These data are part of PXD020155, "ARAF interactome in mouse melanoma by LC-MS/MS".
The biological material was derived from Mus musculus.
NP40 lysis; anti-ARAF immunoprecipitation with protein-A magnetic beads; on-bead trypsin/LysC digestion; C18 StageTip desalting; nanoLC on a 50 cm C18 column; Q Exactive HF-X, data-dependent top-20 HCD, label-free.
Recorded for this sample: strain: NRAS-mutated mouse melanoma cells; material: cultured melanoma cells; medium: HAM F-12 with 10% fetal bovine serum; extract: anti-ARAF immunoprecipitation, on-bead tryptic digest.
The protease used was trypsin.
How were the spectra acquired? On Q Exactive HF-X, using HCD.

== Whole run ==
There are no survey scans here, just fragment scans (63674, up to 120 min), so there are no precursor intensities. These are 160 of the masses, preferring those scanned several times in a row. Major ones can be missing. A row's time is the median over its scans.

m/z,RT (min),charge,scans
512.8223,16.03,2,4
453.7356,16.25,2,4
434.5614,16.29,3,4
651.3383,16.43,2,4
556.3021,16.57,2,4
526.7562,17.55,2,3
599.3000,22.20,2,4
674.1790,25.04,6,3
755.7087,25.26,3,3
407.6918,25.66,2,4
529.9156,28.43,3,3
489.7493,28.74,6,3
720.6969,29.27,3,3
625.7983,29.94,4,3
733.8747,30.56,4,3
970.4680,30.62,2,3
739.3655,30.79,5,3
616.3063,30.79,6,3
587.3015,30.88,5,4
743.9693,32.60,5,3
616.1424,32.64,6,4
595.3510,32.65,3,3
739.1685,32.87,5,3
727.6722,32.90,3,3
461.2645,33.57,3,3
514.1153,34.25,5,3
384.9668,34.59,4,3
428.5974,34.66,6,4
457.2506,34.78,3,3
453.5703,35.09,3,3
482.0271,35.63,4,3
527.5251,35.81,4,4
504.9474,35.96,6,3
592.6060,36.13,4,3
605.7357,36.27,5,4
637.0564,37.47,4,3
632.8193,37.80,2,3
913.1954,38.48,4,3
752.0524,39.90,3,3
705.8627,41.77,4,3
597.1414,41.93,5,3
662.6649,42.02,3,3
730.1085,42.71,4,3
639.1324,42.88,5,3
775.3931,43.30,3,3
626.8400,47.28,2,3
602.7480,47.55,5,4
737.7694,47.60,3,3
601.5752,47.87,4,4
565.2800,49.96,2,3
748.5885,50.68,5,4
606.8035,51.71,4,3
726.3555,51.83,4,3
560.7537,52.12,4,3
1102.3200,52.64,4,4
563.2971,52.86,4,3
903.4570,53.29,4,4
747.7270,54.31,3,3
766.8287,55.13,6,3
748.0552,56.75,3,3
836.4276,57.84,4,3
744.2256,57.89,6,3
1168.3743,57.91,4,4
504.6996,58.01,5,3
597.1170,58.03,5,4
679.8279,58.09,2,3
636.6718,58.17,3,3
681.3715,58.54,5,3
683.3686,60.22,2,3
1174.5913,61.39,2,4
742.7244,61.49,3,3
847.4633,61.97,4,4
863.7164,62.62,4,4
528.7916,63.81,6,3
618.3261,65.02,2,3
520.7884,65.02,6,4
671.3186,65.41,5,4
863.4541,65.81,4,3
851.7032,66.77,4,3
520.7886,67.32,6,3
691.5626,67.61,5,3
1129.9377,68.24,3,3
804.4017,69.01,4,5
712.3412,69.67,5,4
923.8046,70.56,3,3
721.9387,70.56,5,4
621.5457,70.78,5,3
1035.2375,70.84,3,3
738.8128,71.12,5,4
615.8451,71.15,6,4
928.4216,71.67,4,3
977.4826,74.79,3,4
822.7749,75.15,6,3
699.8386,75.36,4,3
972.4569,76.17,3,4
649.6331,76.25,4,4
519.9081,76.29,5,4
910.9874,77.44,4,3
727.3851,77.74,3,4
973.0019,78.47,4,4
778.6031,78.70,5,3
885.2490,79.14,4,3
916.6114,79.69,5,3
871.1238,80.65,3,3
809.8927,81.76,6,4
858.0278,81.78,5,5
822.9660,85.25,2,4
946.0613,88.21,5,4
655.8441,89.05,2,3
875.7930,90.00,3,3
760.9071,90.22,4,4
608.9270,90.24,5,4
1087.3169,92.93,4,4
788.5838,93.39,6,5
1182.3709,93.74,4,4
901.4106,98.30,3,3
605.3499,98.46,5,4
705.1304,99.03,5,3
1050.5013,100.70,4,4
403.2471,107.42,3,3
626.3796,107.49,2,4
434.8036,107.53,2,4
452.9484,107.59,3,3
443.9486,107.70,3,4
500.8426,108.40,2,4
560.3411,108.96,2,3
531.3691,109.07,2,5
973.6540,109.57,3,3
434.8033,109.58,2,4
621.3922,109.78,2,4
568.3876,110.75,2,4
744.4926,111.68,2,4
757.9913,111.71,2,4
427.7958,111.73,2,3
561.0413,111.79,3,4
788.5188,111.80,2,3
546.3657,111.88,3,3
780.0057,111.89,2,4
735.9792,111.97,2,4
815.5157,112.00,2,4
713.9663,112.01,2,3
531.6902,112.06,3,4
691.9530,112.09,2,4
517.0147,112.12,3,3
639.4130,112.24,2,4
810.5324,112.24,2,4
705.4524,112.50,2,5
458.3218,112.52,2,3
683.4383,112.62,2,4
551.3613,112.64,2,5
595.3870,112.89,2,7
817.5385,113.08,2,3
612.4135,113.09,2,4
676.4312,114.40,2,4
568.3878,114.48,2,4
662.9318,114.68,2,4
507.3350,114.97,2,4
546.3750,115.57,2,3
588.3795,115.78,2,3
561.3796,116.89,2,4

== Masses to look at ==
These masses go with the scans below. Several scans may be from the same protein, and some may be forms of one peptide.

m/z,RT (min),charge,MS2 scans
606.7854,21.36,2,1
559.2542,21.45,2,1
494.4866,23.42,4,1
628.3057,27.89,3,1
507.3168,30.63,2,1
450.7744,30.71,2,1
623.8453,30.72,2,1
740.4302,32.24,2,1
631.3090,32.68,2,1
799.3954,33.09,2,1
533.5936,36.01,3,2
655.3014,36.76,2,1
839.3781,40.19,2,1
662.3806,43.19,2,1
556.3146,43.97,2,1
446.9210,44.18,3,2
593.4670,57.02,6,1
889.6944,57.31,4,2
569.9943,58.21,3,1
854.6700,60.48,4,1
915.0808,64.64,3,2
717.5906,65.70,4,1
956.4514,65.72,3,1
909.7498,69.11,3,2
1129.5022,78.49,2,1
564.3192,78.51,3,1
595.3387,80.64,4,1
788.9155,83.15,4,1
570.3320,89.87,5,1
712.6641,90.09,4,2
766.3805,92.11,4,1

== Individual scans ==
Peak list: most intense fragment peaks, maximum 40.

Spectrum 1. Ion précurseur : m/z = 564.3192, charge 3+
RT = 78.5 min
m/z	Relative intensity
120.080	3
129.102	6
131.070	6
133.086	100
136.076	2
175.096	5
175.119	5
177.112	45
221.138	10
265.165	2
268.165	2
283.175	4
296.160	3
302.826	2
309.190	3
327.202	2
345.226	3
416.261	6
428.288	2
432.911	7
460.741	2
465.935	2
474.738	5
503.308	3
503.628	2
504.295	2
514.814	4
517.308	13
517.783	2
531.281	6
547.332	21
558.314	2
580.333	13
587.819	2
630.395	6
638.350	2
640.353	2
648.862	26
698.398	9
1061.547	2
Peak annotations: 175.119: y_1, 345.226: y_3, 416.261: y_4, 517.308: y_5, 630.395: y_6, 514.814: y_9^2+, 580.333: y_10^2+, 648.862: y_11^2+, 698.398: y_12^2+, 465.935: y_12^3+, 503.628: y_13^3+, 296.160: b_3, 474.738: b_8^2+, 1061.547: b_9, 531.281: b_9^2+, 587.819: b_10^2+, 638.350: b_11^2+, 640.353: y_11-17^2+, 268.165: a_3, 558.314: prec-18^3+
Suggested sequence: (-17.03)-QALVHMRELLTAAVR
Confidence: high

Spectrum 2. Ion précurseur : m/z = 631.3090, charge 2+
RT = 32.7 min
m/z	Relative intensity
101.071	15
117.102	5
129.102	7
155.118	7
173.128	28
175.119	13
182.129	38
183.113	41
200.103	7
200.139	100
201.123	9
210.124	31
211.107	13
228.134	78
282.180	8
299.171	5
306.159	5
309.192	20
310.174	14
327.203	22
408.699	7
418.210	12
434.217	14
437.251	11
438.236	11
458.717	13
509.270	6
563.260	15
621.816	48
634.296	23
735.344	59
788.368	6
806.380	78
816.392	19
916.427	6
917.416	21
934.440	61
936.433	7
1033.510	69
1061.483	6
Peak annotations: 418.210: y_4, 816.392: y_8, 408.699: y_8^2+, 1061.483: y_11, 201.123: b_2, 129.102: y_1-18, 183.113: b_2-18, 173.128: a_2
Suggested sequence: SISGTPAETPACK
Confidence: fairly high
Likely interfering peptide: QVVQATAEQMR/2 at m/z 630.82, with 175.119: y_1, 228.134: b_2, 306.159: y_2, 327.203: b_3, 434.217: y_3, 563.260: y_4, 634.296: y_5, 735.344: y_6, 806.380: y_7, 934.440: y_8, 1033.510: y_9

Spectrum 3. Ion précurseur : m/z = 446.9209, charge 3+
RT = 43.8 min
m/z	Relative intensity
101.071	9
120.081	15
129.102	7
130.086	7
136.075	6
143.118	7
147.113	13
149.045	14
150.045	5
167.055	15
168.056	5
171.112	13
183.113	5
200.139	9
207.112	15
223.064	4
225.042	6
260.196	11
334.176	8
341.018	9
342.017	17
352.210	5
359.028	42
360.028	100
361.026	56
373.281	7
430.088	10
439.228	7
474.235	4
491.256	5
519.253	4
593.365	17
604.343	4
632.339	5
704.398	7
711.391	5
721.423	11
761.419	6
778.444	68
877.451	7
Peak annotations: 711.391: y_6, 101.071: a_1, 200.139: a_2
Suggested sequence: QVSSLLTNHLAR
Confidence: low
Runners-up: HTAQLREELLK as its M+1 isotope, very low
More than one sequence is compatible with the scan.
Likely interfering peptide: IGQGYLIK/2 at m/z 446.27, with 147.113: y_1, 171.112: b_2, 260.196: y_2, 373.281: y_3, 519.253: b_5, 593.365: y_5, 632.339: b_6, 721.423: y_6, 778.444: y_7

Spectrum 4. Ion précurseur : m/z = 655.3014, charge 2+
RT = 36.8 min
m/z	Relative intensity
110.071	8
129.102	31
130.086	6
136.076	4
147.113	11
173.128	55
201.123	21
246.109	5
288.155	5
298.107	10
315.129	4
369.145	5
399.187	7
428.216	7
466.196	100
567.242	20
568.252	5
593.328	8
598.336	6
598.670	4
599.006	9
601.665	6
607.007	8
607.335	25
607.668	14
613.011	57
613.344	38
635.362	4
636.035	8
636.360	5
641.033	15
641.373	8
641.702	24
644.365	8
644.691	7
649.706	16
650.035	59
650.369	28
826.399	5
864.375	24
Against scan 2, the neutral mass is about 47.98 Da heavier. The peaks in common include scan 2's b_2. Moved by the same mass: that scan's y_4 to 466.196, y_8 to 864.375.
Peak annotations: 147.113: y_1, 298.107: y_2, 369.145: y_3, 466.196: y_4, 567.242: y_5, 864.375: y_8, 201.123: b_2, 288.155: b_3, 129.102: y_1-18, 130.086: y_1-17, 428.216: b_5-18, 826.399: b_9-18, 173.128: a_2, 246.109: internal SGT, 399.187: internal TPAE
Suggested sequence: SISGTPAETPAC(+47.98)K
Confidence: fairly high

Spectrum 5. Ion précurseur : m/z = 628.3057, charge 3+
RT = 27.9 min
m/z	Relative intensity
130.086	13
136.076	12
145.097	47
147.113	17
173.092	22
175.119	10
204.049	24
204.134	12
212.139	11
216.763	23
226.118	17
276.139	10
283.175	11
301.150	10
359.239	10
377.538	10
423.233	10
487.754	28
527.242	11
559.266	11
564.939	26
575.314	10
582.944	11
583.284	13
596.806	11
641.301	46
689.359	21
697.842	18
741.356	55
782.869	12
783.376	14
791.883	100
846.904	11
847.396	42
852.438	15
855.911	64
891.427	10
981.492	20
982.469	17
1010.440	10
Peak annotations: 175.119: y_1, 359.239: y_3, 575.314: y_5, 689.359: y_6, 423.233: y_7^2+, 487.754: y_8^2+, 641.301: y_10^2+, 697.842: y_11^2+, 741.356: y_12^2+, 791.883: y_13^2+, 855.911: y_14^2+, 891.427: y_15^2+, 173.092: b_2, 301.150: b_3, 783.376: y_13-17^2+, 846.904: y_14-18^2+, 847.396: y_14-17^2+, 145.097: a_2
Suggested sequence: TAQTSIC(+47.98)RERNSELAR
Confidence: fairly high

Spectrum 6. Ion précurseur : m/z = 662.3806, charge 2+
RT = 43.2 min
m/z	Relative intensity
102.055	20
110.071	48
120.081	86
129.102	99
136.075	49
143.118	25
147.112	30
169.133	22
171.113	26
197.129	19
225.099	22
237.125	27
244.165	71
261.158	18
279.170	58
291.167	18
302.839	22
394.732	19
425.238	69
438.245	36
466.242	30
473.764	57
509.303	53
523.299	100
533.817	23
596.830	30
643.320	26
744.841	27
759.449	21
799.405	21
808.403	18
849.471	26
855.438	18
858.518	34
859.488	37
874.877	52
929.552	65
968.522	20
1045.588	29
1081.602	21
Peak annotations: 279.170: y_2, 759.449: y_6, 858.518: y_7, 929.552: y_8, 533.817: y_9^2+, 171.113: b_2, 466.242: b_5, 849.471: b_8, 425.238: b_8^2+, 473.764: b_9^2+, 1045.588: b_10, 523.299: b_10^2+, 596.830: b_11^2+, 261.158: y_2-18, 143.118: a_2, 438.245: a_5, 169.133: internal PV-28, 197.129: internal PV, 225.099: internal SH, 110.071: imm H, 120.081: imm F
Suggested sequence: VASHAVRQPVFL
Confidence: high

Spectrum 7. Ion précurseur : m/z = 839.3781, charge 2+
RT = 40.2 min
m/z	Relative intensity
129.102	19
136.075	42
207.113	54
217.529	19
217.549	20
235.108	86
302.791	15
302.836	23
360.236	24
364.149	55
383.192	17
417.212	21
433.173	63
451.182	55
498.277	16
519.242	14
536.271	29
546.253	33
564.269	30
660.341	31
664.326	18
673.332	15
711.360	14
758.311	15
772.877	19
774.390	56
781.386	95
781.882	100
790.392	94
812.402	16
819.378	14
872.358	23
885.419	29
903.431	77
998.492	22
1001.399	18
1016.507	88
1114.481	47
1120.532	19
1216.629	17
Peak annotations: 360.236: y_3, 758.311: y_7, 872.358: y_8, 1001.399: y_9, 1114.481: y_10, 235.108: b_2, 364.149: b_3, 451.182: b_4, 564.269: b_5, 129.102: y_1-18, 660.341: y_7-98, 774.390: y_8-98, 903.431: y_9-98, 1016.507: y_10-98, 1216.629: y_12-98, 673.332: y_13-98^2+, 433.173: b_4-18, 546.253: b_5-18, 207.113: a_2, 536.271: a_5, 790.392: prec-98^2+, 136.075: imm Y
Suggested sequence: YAESILENGSSS(+79.97)GRK
Confidence: medium
Runners-up: YAESILENGSS(+79.97)SGRK, very low; YAESILENGS(+79.97)SSGRK, very low
The fragments leave the site open.

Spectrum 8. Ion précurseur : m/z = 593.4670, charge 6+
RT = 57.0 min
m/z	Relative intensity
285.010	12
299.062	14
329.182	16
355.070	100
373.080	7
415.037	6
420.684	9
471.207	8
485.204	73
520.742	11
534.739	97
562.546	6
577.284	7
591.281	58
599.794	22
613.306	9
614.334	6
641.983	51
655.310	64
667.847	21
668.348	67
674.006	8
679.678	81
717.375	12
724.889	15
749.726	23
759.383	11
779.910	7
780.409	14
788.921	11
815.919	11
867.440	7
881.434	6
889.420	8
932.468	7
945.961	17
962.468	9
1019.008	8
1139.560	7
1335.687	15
Peak annotations: 962.468: y_18^2+, 641.983: y_18^3+, 1019.008: y_19^2+, 679.678: y_19^3+, 717.375: y_20^3+, 749.726: y_21^3+, 420.684: b_7^2+, 485.204: b_8^2+, 534.739: b_9^2+, 591.281: b_10^2+, 655.310: b_11^2+, 329.182: internal LGTG
Suggested sequence: REDQSSHEVLQPLLSSSEGRPFRLGTGANMEK
Confidence: fairly high

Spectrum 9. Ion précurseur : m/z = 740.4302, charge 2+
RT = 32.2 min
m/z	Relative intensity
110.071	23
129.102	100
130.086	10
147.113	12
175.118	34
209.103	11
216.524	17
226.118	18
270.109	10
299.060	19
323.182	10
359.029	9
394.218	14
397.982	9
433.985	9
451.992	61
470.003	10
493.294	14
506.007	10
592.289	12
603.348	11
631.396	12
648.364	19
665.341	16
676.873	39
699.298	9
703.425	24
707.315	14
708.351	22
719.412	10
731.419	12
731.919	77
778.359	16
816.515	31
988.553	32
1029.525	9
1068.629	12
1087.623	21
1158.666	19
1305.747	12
Peak annotations: 175.118: y_1, 631.396: y_5, 1305.747: b_12, 1068.629: y_9-17, 603.348: y_10-17^2+, 731.419: prec-18^2+, 731.919: prec-17^2+, 110.071: imm H
Suggested sequence: VASHAVRQPVFLR
Confidence: low
Likely interfering peptide: KGHAVGDIPGVRFK/2 at m/z 740.92, with 147.113: y_1, 323.182: b_3, 394.218: b_4, 665.341: b_7, 703.425: y_6, 816.515: y_7, 988.553: y_9, 1087.623: y_10, 1158.666: y_11

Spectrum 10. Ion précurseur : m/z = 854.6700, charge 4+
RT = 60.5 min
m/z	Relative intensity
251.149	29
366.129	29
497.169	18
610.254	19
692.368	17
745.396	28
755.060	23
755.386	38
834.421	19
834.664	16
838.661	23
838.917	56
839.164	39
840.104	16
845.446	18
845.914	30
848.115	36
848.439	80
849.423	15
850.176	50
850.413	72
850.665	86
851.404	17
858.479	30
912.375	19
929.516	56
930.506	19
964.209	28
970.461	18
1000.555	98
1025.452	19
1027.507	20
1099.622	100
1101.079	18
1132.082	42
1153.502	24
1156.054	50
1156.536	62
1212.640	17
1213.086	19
Peak annotations: 970.461: y_18^2+, 1132.082: y_21^2+, 755.060: y_21^3+, 912.375: b_8, 1025.452: b_9, 1153.502: b_10, 850.176: prec-18^4+, 850.413: prec-17^4+, 850.665: prec-17^4+ isotope
Suggested sequence: EDQSSHEVLQPLLSSSEGRPFRLGTGANM(+15.99)EK
Confidence: low
Likely interfering peptide: YSDMIVAAIQAEKNR/2 at m/z 854.94, with 366.129: b_3, 497.169: b_4, 610.254: b_5, 745.396: y_6, 858.479: y_7, 929.516: y_8, 1000.555: y_9, 1099.622: y_10

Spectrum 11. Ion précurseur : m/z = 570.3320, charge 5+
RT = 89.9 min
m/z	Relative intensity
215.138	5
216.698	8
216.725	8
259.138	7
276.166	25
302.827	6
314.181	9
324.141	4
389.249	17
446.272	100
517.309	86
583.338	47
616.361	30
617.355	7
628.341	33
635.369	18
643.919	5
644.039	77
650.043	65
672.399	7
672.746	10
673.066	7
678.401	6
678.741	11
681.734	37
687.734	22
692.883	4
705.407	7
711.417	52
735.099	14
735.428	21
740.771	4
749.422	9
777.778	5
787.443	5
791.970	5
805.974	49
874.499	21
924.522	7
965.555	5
Peak annotations: 276.166: y_2, 389.249: y_3, 446.272: y_4, 517.309: y_5, 787.443: y_8, 215.138: b_2, 692.883: b_12^2+, 749.422: b_13^2+, 805.974: b_14^2+, 874.499: b_15^2+, 583.338: b_15^3+, 616.361: b_16^3+, 650.043: b_17^3+, 687.734: b_18^3+, 711.417: b_19^3+, 735.099: b_20^3+, 777.778: b_21^3+, 259.138: y_2-17, 628.341: y_6-17, 314.181: y_6-18^2+, 965.555: b_17-18^2+, 735.428: b_20^3+ isotope
Suggested sequence: TLVRSLMNRAELLLHVTIAAQAGLTR
Confidence: high

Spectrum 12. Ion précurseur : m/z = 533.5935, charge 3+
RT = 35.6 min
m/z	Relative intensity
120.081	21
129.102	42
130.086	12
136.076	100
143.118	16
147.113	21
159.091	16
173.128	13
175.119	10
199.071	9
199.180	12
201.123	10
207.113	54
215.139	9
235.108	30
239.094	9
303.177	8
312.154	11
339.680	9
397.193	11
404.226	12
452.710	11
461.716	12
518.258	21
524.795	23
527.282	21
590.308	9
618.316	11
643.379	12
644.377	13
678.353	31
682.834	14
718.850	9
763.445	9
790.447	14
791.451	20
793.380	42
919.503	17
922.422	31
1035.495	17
Peak annotations: 147.113: y_1, 678.353: y_7, 339.680: y_7^2+, 793.380: y_8, 397.193: y_8^2+, 922.422: y_9, 461.716: y_9^2+, 518.258: y_10^2+, 618.316: y_12^2+, 682.834: y_13^2+, 235.108: b_2, 129.102: y_1-18, 130.086: y_1-17, 452.710: y_9-18^2+, 207.113: a_2, 173.128: internal SI-28, 201.123: internal SI, 136.076: imm Y
Suggested sequence: YAESILEN(+0.98)GSSSGRK
Confidence: high

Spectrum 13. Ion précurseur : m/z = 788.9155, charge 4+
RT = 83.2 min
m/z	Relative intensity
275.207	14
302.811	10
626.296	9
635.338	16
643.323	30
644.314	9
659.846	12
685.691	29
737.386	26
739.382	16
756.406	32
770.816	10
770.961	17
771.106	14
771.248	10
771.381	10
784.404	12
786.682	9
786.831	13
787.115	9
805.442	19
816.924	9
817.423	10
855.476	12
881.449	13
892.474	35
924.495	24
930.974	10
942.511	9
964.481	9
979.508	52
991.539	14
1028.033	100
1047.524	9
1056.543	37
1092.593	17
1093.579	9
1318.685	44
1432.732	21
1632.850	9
Peak annotations: 275.207: y_2, 635.338: y_6, 805.442: y_8, 892.474: y_9, 991.539: y_10, 1092.593: y_11, 1318.685: y_13, 659.846: y_13^2+, 1432.732: y_14, 1632.850: y_16, 816.924: y_16^2+, 881.449: y_17^2+, 930.974: y_18^2+, 979.508: y_19^2+, 1028.033: y_20^2+, 685.691: y_20^3+, 1056.543: y_21^2+, 643.323: b_6, 756.406: b_7, 855.476: b_8, 942.511: b_9, 1047.524: y_21-18^2+, 626.296: b_6-17, 739.382: b_7-17, 924.495: b_9-18, 784.404: prec-18^4+, 817.423: y_16^2+ isotope
Suggested sequence: WAQSGLIVSVGPPVESINPETVSGLSTGDKK
Confidence: high

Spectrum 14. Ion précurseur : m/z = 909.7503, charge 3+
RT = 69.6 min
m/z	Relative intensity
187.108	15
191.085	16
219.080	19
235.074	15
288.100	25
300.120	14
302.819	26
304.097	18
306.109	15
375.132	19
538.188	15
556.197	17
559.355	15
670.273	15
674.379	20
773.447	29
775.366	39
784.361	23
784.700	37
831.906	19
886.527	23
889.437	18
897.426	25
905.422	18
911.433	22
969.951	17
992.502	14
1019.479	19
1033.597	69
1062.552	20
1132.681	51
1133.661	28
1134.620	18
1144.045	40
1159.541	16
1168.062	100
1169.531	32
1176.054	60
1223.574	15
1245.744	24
Peak annotations: 1134.620: y_9, 775.366: y_13^2+, 831.906: y_14^2+, 905.422: y_15^2+, 969.951: y_16^2+, 1176.054: y_20^2+, 219.080: b_2, 306.109: b_3, 1144.045: y_20-64^2+, 288.100: b_3-18, 191.085: a_2, 300.120: internal PSD
Suggested sequence: SMSAPSDLEM(+15.99)IGNEDLEFTRANQR
Confidence: medium
Runners-up: SM(+15.99)SAPSDLEMIGNEDLEFTRANQR, very low
The fragments leave the site open.

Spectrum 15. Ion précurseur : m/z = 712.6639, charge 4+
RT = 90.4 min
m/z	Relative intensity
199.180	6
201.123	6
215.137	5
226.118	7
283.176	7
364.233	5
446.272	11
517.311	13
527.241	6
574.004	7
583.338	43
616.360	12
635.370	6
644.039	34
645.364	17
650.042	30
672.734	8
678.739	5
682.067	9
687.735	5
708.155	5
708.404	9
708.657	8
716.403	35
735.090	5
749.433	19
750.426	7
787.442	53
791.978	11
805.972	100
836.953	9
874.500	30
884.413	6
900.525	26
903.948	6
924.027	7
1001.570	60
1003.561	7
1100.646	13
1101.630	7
The same neutral mass as scan 11, at another charge. Recurring here: that scan's b_15^3+, b_16^3+, b_17^3+, b_18^3+, b_20^3+, y_4, y_5 and y_8.
Peak annotations: 446.272: y_4, 517.311: y_5, 645.364: y_6, 716.403: y_7, 787.442: y_8, 900.525: y_9, 1001.570: y_10, 1100.646: y_11, 215.137: b_2, 749.433: b_13^2+, 805.972: b_14^2+, 874.500: b_15^2+, 583.338: b_15^3+, 924.027: b_16^2+, 616.360: b_16^3+, 650.042: b_17^3+, 687.735: b_18^3+, 735.090: b_20^3+, 708.155: prec-18^4+, 708.404: prec-17^4+, 201.123: internal SL, 364.233: internal LLH, 708.657: prec-17^4+ isotope
Suggested sequence: TLVRSLMNRAELLLHVTIAAQAGLTR
Confidence: fairly high

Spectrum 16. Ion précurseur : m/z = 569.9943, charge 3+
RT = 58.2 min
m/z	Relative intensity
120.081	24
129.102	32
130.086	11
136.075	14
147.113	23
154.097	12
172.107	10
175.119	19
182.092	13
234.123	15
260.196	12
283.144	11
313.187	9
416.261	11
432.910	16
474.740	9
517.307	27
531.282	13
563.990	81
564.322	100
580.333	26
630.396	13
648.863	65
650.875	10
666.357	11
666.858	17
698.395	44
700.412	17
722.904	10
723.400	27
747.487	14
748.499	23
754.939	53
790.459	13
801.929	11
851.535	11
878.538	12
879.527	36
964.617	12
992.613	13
Compared with scan 1, this peptide measures about 17.03 Da heavier. The peaks in common include scan 1's y_1, y_4, y_5, y_6, y_10^2+, y_11^2+ and y_12^2+. Moved by the same mass: that scan's b_3 to 313.187.
Peak annotations: 175.119: y_1, 416.261: y_4, 517.307: y_5, 630.396: y_6, 580.333: y_10^2+, 648.863: y_11^2+, 698.395: y_12^2+, 754.939: y_13^2+, 790.459: y_14^2+, 313.187: b_3, 182.092: b_2-18, 474.740: b_8-17^2+, 531.282: b_9-17^2+, 172.107: a_2, 563.990: prec-18^3+, 564.322: prec-17^3+
Suggested sequence: QALVHMRELLTAAVR
Confidence: high

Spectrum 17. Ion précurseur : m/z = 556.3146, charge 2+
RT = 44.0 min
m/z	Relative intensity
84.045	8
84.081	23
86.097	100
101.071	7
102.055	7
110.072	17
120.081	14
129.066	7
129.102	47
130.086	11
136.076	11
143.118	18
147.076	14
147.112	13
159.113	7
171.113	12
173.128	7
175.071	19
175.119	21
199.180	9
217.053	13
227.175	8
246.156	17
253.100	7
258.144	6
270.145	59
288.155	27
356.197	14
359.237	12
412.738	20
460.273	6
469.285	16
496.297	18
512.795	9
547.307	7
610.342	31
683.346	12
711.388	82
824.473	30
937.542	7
Peak annotations: 175.119: y_1, 246.156: y_2, 359.237: y_3, 496.297: y_4, 610.342: y_5, 711.388: y_6, 356.197: y_6^2+, 824.473: y_7, 412.738: y_7^2+, 469.285: y_8^2+, 512.795: y_9^2+, 175.071: b_2, 288.155: b_3, 460.273: y_8-18^2+, 270.145: b_3-18, 147.076: a_2, 547.307: prec-18^2+, 199.180: internal LL-28, 227.175: internal LL, 86.097: imm L/I, 110.072: imm H
Suggested sequence: SSLLTNHLAR
Confidence: high

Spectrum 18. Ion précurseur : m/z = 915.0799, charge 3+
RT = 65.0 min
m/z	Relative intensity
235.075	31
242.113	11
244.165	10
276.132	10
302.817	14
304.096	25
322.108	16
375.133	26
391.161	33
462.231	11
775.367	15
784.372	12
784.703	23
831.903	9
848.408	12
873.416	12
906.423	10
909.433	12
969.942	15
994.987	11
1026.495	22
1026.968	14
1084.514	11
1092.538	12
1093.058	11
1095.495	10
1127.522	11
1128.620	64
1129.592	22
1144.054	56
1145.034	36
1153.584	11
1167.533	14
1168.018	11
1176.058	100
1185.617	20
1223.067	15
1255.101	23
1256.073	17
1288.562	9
Peak annotations: 775.367: y_13^2+, 831.903: y_14^2+, 969.942: y_16^2+, 1026.495: y_17^2+, 1127.522: y_19^2+, 1176.058: y_20^2+, 1255.101: y_22^2+, 235.075: b_2, 322.108: b_3, 1144.054: y_20-64^2+, 1167.533: y_20-17^2+, 304.096: b_3-18, 375.133: b_4-18
Suggested sequence: SM(+15.99)SAPSDLEM(+15.99)IGNEDLEFTRANQR
Confidence: fairly high

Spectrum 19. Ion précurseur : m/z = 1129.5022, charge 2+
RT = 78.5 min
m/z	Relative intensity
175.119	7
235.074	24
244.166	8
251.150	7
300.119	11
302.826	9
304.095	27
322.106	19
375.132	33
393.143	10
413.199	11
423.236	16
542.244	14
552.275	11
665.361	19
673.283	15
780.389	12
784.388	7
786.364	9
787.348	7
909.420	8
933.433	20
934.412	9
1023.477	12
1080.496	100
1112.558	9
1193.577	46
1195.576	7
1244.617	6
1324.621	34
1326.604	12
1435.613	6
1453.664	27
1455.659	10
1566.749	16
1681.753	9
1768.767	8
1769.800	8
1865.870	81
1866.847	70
Relative to scan 18, the neutral mass is about 485.23 Da lighter. Shared peaks include that scan's b_2 and b_3. Moved by the same mass, divided by the ion's charge: that scan's y_20^2+ to 933.433 (y_16^2+ here).
Peak annotations: 175.119: y_1, 423.236: y_3, 552.275: y_4, 665.361: y_5, 780.389: y_6, 909.420: y_7, 1023.477: y_8, 1080.496: y_9, 1193.577: y_10, 1324.621: y_11, 1453.664: y_12, 1566.749: y_13, 1865.870: y_16, 933.433: y_16^2+, 235.074: b_2, 322.106: b_3, 393.143: b_4, 304.095: b_3-18, 375.132: b_4-18, 300.119: internal PSD, 542.244: internal PSDLE, 673.283: internal PSDLEM
Suggested sequence: SM(+15.99)SAPSDLEMIGNEDLEFTR
Confidence: high

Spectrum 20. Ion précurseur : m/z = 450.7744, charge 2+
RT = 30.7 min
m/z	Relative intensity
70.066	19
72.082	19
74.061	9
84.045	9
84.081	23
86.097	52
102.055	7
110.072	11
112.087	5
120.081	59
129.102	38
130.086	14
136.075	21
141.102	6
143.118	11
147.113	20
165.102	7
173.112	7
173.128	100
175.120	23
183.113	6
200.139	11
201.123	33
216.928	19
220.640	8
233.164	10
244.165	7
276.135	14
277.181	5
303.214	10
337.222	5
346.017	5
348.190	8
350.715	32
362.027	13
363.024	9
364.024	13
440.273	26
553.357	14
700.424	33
Peak annotations: 175.120: y_1, 303.214: y_2, 440.273: y_3, 553.357: y_4, 277.181: y_4^2+, 700.424: y_5, 350.715: y_5^2+, 201.123: b_2, 348.190: b_3, 183.113: b_2-18, 173.128: a_2, 84.081: imm K-17, 86.097: imm L/I, 110.072: imm H, 112.087: imm R-17, 120.081: imm F
Suggested sequence: SIFIHKR
Confidence: high

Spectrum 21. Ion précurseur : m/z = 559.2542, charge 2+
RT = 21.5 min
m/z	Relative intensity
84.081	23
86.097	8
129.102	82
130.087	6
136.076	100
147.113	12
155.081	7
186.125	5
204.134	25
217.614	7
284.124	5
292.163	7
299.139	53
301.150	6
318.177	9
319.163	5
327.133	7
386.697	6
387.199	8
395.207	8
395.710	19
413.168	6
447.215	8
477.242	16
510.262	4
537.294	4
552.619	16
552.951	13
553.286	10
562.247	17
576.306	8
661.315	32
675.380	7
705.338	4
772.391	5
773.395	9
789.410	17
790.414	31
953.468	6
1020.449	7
Peak annotations: 147.113: y_1, 204.134: y_2, 319.163: y_3, 705.338: y_7, 1020.449: y_10, 155.081: b_2, 284.124: b_3, 413.168: b_4, 129.102: y_1-18, 130.087: y_1-17, 186.125: y_2-18, 301.150: y_3-18, 84.081: imm K-17
Suggested sequence: PGEESEAVDGK
Confidence: fairly high

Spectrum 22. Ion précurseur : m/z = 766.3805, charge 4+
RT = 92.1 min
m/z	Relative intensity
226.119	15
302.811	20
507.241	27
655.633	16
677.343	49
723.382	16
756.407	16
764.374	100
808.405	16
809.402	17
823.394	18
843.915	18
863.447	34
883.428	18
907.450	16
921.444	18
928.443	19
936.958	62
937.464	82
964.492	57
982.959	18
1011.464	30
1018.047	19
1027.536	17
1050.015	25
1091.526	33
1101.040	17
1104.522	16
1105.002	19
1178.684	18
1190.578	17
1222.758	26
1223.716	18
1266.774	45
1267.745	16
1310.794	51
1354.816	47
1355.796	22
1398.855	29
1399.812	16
Peak annotations: 507.241: y_5, 677.343: y_7, 764.374: y_8, 863.447: y_9, 964.492: y_10, 1190.578: y_12, 982.959: y_19^2+, 1011.464: y_20^2+, 1104.522: y_22^2+, 756.407: b_7
Suggested sequence: WAQSGLIVSVGPPVESINPETVSGLSTGDK with a calcium ion in place of two protons (+37.947 Da); the site is not settled
Confidence: low

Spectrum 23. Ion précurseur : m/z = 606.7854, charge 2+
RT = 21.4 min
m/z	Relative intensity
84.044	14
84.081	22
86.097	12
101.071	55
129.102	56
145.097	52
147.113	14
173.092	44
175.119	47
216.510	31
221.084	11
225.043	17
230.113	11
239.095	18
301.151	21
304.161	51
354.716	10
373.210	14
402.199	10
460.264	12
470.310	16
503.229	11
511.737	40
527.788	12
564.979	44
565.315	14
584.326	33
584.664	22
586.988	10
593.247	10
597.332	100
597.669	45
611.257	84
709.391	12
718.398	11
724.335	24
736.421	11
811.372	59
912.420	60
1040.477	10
Compared with scan 5, this peptide measures about 670.34 Da lighter. Recurring here: that scan's b_2, b_3 and y_1.
Peak annotations: 175.119: y_1, 304.161: y_2, 460.264: y_3, 611.257: y_4, 724.335: y_5, 811.372: y_6, 912.420: y_7, 1040.477: y_8, 173.092: b_2, 301.151: b_3, 402.199: b_4, 593.247: y_4-18, 511.737: y_8-18^2+, 145.097: a_2, 230.113: internal QT, 84.044: imm E-18, 86.097: imm L/I, 101.071: imm Q
Suggested sequence: TAQTSIC(+47.98)RER
Confidence: fairly high

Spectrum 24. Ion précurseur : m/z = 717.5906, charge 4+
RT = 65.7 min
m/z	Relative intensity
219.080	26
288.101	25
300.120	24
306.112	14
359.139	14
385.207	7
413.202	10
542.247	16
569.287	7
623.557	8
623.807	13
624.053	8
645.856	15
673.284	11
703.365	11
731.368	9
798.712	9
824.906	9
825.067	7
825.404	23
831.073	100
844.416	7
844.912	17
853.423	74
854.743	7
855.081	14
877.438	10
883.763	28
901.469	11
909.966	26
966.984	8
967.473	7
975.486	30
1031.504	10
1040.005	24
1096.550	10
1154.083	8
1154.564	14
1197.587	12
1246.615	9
Peak annotations: 645.856: y_10^2+, 703.365: y_11^2+, 824.906: y_13^2+, 853.423: y_14^2+, 569.287: y_14^3+, 909.966: y_15^2+, 975.486: y_16^2+, 1040.005: y_17^2+, 1096.550: y_18^2+, 731.368: y_18^3+, 1197.587: y_20^2+, 831.073: y_21^3+, 854.743: y_22^3+, 883.763: y_23^3+, 219.080: b_2, 306.112: b_3, 844.416: y_14-18^2+, 844.912: y_14-17^2+, 288.101: b_3-18, 359.139: b_4-18, 300.120: internal PSD, 413.202: internal PSDL, 542.247: internal PSDLE, 673.284: internal PSDLEM, 855.081: y_22^3+ isotope
Suggested sequence: SMSAPSDLEMIGNEDLEFTRANQRR
Confidence: high

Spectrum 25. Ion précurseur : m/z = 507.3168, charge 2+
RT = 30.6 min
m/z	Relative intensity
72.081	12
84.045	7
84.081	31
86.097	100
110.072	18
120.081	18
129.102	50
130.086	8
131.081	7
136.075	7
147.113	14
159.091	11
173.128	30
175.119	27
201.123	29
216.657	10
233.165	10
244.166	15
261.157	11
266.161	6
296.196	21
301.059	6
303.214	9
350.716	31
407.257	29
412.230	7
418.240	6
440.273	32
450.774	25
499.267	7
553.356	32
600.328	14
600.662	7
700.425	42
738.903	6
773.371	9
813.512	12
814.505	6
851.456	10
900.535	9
Compared with scan 20, this peptide measures about 113.08 Da heavier. The peaks in common include that scan's y_1, y_2, y_3, y_4, y_5 and y_5^2+.
Peak annotations: 175.119: y_1, 303.214: y_2, 440.273: y_3, 553.356: y_4, 700.425: y_5, 350.716: y_5^2+, 813.512: y_6, 407.257: y_6^2+, 900.535: y_7, 450.774: y_7^2+, 201.123: b_2, 296.196: b_3-18, 173.128: a_2, 266.161: internal HK, 84.081: imm K-17, 86.097: imm L/I, 110.072: imm H, 120.081: imm F
Suggested sequence: LSIFIHKR
Confidence: high

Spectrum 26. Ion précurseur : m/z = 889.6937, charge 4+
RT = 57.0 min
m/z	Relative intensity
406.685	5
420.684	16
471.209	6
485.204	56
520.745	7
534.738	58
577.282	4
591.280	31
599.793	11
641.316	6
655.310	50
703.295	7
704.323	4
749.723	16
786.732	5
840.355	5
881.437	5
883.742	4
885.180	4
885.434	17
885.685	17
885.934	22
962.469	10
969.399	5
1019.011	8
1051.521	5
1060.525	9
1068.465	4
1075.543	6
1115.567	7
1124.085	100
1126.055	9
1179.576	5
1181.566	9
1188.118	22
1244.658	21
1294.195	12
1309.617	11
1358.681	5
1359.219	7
Same neutral mass as scan 8, at another charge and at about the same time. Shared peaks include that scan's b_7^2+, b_8^2+, b_9^2+, b_10^2+, b_11^2+, y_18^2+, y_19^2+ and y_21^3+.
Peak annotations: 962.469: y_18^2+, 1019.011: y_19^2+, 1075.543: y_20^2+, 1124.085: y_21^2+, 749.723: y_21^3+, 1188.118: y_22^2+, 1244.658: y_23^2+, 1294.195: y_24^2+, 703.295: b_6, 840.355: b_7, 420.684: b_7^2+, 969.399: b_8, 485.204: b_8^2+, 1068.465: b_9, 534.738: b_9^2+, 1181.566: b_10, 591.280: b_10^2+, 1309.617: b_11, 655.310: b_11^2+, 1115.567: y_21-17^2+, 1179.576: y_22-17^2+, 885.180: prec-18^4+, 885.434: prec-17^4+, 885.685: prec-17^4+ isotope, 885.934: prec-17^4+ 2nd isotope
Suggested sequence: REDQSSHEVLQPLLSSSEGRPFRLGTGANMEK
Confidence: fairly high

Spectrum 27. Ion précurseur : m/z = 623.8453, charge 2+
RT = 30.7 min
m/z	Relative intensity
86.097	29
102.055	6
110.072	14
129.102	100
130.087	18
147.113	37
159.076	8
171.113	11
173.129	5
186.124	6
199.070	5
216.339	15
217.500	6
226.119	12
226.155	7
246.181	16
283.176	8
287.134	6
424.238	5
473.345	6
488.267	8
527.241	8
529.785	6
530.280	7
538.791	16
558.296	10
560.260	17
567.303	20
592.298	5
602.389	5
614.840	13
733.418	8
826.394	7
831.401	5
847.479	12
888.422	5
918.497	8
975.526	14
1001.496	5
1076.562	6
Peak annotations: 147.113: y_1, 246.181: y_2, 473.345: y_4, 602.389: y_5, 733.418: y_6, 847.479: y_7, 424.238: y_7^2+, 918.497: y_8, 975.526: y_9, 488.267: y_9^2+, 1076.562: y_10, 538.791: y_10^2+, 567.303: y_11^2+, 171.113: b_2, 1001.496: b_10, 129.102: y_1-18, 130.087: y_1-17, 529.785: y_10-18^2+, 530.280: y_10-17^2+, 558.296: y_11-18^2+, 614.840: prec-18^2+, 159.076: internal GT, 287.134: internal GTGA, 86.097: imm L/I, 102.055: imm E
Suggested sequence: LGTGANMEKVVK
Confidence: high

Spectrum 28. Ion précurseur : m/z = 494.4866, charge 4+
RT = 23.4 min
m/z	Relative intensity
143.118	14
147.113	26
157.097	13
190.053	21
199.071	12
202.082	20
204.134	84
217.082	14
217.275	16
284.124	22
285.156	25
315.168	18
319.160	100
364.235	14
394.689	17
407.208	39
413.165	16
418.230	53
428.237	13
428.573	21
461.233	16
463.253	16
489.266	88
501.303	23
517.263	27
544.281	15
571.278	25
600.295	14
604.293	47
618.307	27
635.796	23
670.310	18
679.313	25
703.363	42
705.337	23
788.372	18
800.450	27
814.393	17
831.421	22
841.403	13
Compared with scan 21, this peptide measures about 857.42 Da heavier. The peaks in common include scan 21's y_1, y_2, y_3 and y_7.
Peak annotations: 147.113: y_1, 204.134: y_2, 319.160: y_3, 418.230: y_4, 489.266: y_5, 618.307: y_6, 705.337: y_7, 202.082: b_2, 315.168: b_3, 571.278: b_11^2+, 635.796: b_12^2+, 679.313: b_13^2+, 600.295: y_6-18, 841.403: b_8-17, 670.310: b_13-18^2+, 199.071: internal ES-18, 217.082: internal ES, 284.124: internal PGE, 413.165: internal PGEE
Suggested sequence: NSLKGDKDPGEESEAVDGK
Confidence: high

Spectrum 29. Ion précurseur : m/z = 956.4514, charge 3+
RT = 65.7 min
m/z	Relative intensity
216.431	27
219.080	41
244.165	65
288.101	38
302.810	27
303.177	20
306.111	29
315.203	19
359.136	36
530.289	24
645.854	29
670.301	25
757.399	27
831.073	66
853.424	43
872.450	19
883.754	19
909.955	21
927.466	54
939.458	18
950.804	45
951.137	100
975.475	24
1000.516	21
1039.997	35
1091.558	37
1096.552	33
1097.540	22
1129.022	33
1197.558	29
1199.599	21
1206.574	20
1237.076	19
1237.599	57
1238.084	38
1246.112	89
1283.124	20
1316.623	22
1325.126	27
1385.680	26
Same neutral mass as scan 24, at another charge and at about the same time. Recurring here: scan 24's b_3, y_10^2+, y_14^2+, y_15^2+, y_16^2+, y_17^2+, y_18^2+ and y_23^3+.
Peak annotations: 645.854: y_10^2+, 853.424: y_14^2+, 909.955: y_15^2+, 975.475: y_16^2+, 1039.997: y_17^2+, 1096.552: y_18^2+, 1197.558: y_20^2+, 1246.112: y_21^2+, 1325.126: y_23^2+, 883.754: y_23^3+, 219.080: b_2, 306.111: b_3, 1237.076: y_21-18^2+, 1237.599: y_21-17^2+, 1316.623: y_23-17^2+, 288.101: b_3-18, 359.136: b_4-18
Suggested sequence: SMSAPSDLEMIGNEDLEFTRANQRR
Confidence: fairly high

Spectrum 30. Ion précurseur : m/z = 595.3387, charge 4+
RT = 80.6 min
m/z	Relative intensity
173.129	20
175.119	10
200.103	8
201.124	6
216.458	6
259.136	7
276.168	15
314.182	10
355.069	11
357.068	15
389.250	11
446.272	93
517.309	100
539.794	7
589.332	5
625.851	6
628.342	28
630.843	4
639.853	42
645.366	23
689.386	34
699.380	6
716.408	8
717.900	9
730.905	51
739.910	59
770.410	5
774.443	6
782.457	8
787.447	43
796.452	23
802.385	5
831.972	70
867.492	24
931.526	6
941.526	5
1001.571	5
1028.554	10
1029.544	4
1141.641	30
Against scan 11, the neutral mass is about 469.30 Da lighter. Shared peaks include scan 11's y_2, y_3, y_4, y_5 and y_8. Moved by the same mass, divided by the ion's charge: scan 11's b_15^2+ to 639.853 (b_11^2+ here).
Peak annotations: 175.119: y_1, 276.168: y_2, 389.250: y_3, 446.272: y_4, 517.309: y_5, 645.366: y_6, 716.408: y_7, 787.447: y_8, 1001.571: y_10, 201.124: b_2, 802.385: b_7, 1028.554: b_9, 1141.641: b_10, 639.853: b_11^2+, 689.386: b_12^2+, 739.910: b_13^2+, 796.452: b_14^2+, 831.972: b_15^2+, 867.492: b_16^2+, 931.526: b_17^2+, 628.342: y_6-17, 314.182: y_6-18^2+, 699.380: y_7-17, 770.410: y_8-17, 630.843: b_11-18^2+, 730.905: b_13-18^2+, 173.129: a_2, 200.103: internal AQ
Suggested sequence: SLMNRAELLLHVTIAAQAGLTR
Confidence: high

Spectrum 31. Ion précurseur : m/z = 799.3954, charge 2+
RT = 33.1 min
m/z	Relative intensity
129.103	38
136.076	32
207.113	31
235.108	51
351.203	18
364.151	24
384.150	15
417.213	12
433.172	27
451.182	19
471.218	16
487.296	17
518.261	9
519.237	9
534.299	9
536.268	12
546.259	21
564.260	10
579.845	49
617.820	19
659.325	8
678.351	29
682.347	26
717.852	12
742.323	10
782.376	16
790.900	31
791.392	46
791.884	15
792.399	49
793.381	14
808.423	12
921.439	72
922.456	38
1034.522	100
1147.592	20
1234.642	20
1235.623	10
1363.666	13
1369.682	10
Relative to scan 12, the neutral mass is about 0.98 Da lighter. Recurring here: scan 12's b_2 and y_7. Shifted by that mass, divided by the ion's charge: scan 12's y_8 to 792.399, y_9 to 921.439, y_12^2+ to 617.820, y_13^2+ to 682.347.
Peak annotations: 534.299: y_5, 678.351: y_7, 792.399: y_8, 921.439: y_9, 1034.522: y_10, 1147.592: y_11, 1234.642: y_12, 617.820: y_12^2+, 1363.666: y_13, 682.347: y_13^2+, 717.852: y_14^2+, 235.108: b_2, 364.151: b_3, 451.182: b_4, 564.260: b_5, 129.103: y_1-18, 433.172: b_4-18, 546.259: b_5-18, 207.113: a_2, 536.268: a_5, 136.076: imm Y
Suggested sequence: YAESILENGSSSGRK
Confidence: high

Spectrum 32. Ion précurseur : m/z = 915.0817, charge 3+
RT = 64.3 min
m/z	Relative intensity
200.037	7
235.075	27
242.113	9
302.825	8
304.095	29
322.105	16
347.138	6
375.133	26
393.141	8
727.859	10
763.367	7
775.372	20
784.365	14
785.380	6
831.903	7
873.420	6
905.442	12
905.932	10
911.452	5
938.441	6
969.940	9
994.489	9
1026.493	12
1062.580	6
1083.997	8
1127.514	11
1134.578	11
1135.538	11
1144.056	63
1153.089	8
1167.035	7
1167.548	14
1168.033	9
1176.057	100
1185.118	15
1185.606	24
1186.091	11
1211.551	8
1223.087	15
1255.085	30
The same precursor as scan 18. Recurring here: that scan's b_3, y_13^2+, y_14^2+, y_16^2+, y_17^2+, y_19^2+, y_20^2+ and y_22^2+.
Peak annotations: 775.372: y_13^2+, 831.903: y_14^2+, 905.442: y_15^2+, 969.940: y_16^2+, 1026.493: y_17^2+, 1083.997: y_18^2+, 1127.514: y_19^2+, 1176.057: y_20^2+, 1211.551: y_21^2+, 1255.085: y_22^2+, 235.075: b_2, 322.105: b_3, 393.141: b_4, 994.489: y_17-64^2+, 1167.035: y_20-18^2+, 1167.548: y_20-17^2+, 1223.087: y_22-64^2+, 304.095: b_3-18, 375.133: b_4-18
Suggested sequence: SM(+15.99)SAPSDLEM(+15.99)IGNEDLEFTRANQR
Confidence: fairly high

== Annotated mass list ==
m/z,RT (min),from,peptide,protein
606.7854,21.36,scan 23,TAQTSIC(+47.98)RER,Hectd4
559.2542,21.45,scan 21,PGEESEAVDGK,Hectd4
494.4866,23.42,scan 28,NSLKGDKDPGEESEAVDGK,Hectd4
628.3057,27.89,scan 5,TAQTSIC(+47.98)RERNSELAR,Hectd4
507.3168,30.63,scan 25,LSIFIHKR,Hectd4
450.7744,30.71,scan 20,SIFIHKR,Hectd4
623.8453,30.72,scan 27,LGTGANMEKVVK,Hectd4
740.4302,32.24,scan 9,VASHAVRQPVFLR (uncertain),"Hectd4, if the peptide is right"
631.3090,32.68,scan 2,SISGTPAETPACK,Hectd4
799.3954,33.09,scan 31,YAESILENGSSSGRK,Hectd4
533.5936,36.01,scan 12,YAESILEN(+0.98)GSSSGRK,Hectd4
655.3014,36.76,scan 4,SISGTPAETPAC(+47.98)K,Hectd4
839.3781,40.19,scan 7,YAESILENGSSS(+79.97)GRK (site uncertain),Hectd4
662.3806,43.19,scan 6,VASHAVRQPVFL,Hectd4
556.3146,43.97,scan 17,SSLLTNHLAR,Hectd4
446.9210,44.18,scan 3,QVSSLLTNHLAR (uncertain),"Hectd4, if the peptide is right"
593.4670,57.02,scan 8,REDQSSHEVLQPLLSSSEGRPFRLGTGANMEK,Hectd4
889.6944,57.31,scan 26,REDQSSHEVLQPLLSSSEGRPFRLGTGANMEK,Hectd4
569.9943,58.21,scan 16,QALVHMRELLTAAVR,Hectd4
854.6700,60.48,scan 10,EDQSSHEVLQPLLSSSEGRPFRLGTGANM(+15.99)EK (uncertain),"Hectd4, if the peptide is right"
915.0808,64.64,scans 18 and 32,SM(+15.99)SAPSDLEM(+15.99)IGNEDLEFTRANQR,Hectd4
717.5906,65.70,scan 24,SMSAPSDLEMIGNEDLEFTRANQRR,Hectd4
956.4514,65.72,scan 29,SMSAPSDLEMIGNEDLEFTRANQRR,Hectd4
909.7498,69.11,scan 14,SMSAPSDLEM(+15.99)IGNEDLEFTRANQR (site uncertain),Hectd4
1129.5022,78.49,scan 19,SM(+15.99)SAPSDLEMIGNEDLEFTR,Hectd4
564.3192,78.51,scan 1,(-17.03)-QALVHMRELLTAAVR,Hectd4
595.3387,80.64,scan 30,SLMNRAELLLHVTIAAQAGLTR,Hectd4
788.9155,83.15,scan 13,WAQSGLIVSVGPPVESINPETVSGLSTGDKK,Hectd4
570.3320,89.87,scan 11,TLVRSLMNRAELLLHVTIAAQAGLTR,Hectd4
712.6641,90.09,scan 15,TLVRSLMNRAELLLHVTIAAQAGLTR,Hectd4
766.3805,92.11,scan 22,"WAQSGLIVSVGPPVESINPETVSGLSTGDK and a calcium ion in place of two protons (+37.947 Da), position not fixed by the fragments (only a guess)","Hectd4, if the peptide is right"

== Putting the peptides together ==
- Scans 1, 2, 4, 5, 6, 7, 8, 11, 12, 13, 14, 15, 16, 17, 18, 19, 20, 21, 23, 24, 25, 26, 27, 28, 29, 30, 31 and 32: 19 peptides of HECT domain E3 ubiquitin protein ligase 4 (Hectd4, E9Q2E4). These scans cover residues 1470-1508, 1515-1526, 1528-1552, 1620-1634, 1780-1789, 1933-1993, 2021-2051, 2053-2068 and 2128-2142 of its 4418 residues. Scans 3, 9, 10 and 22 may belong here too.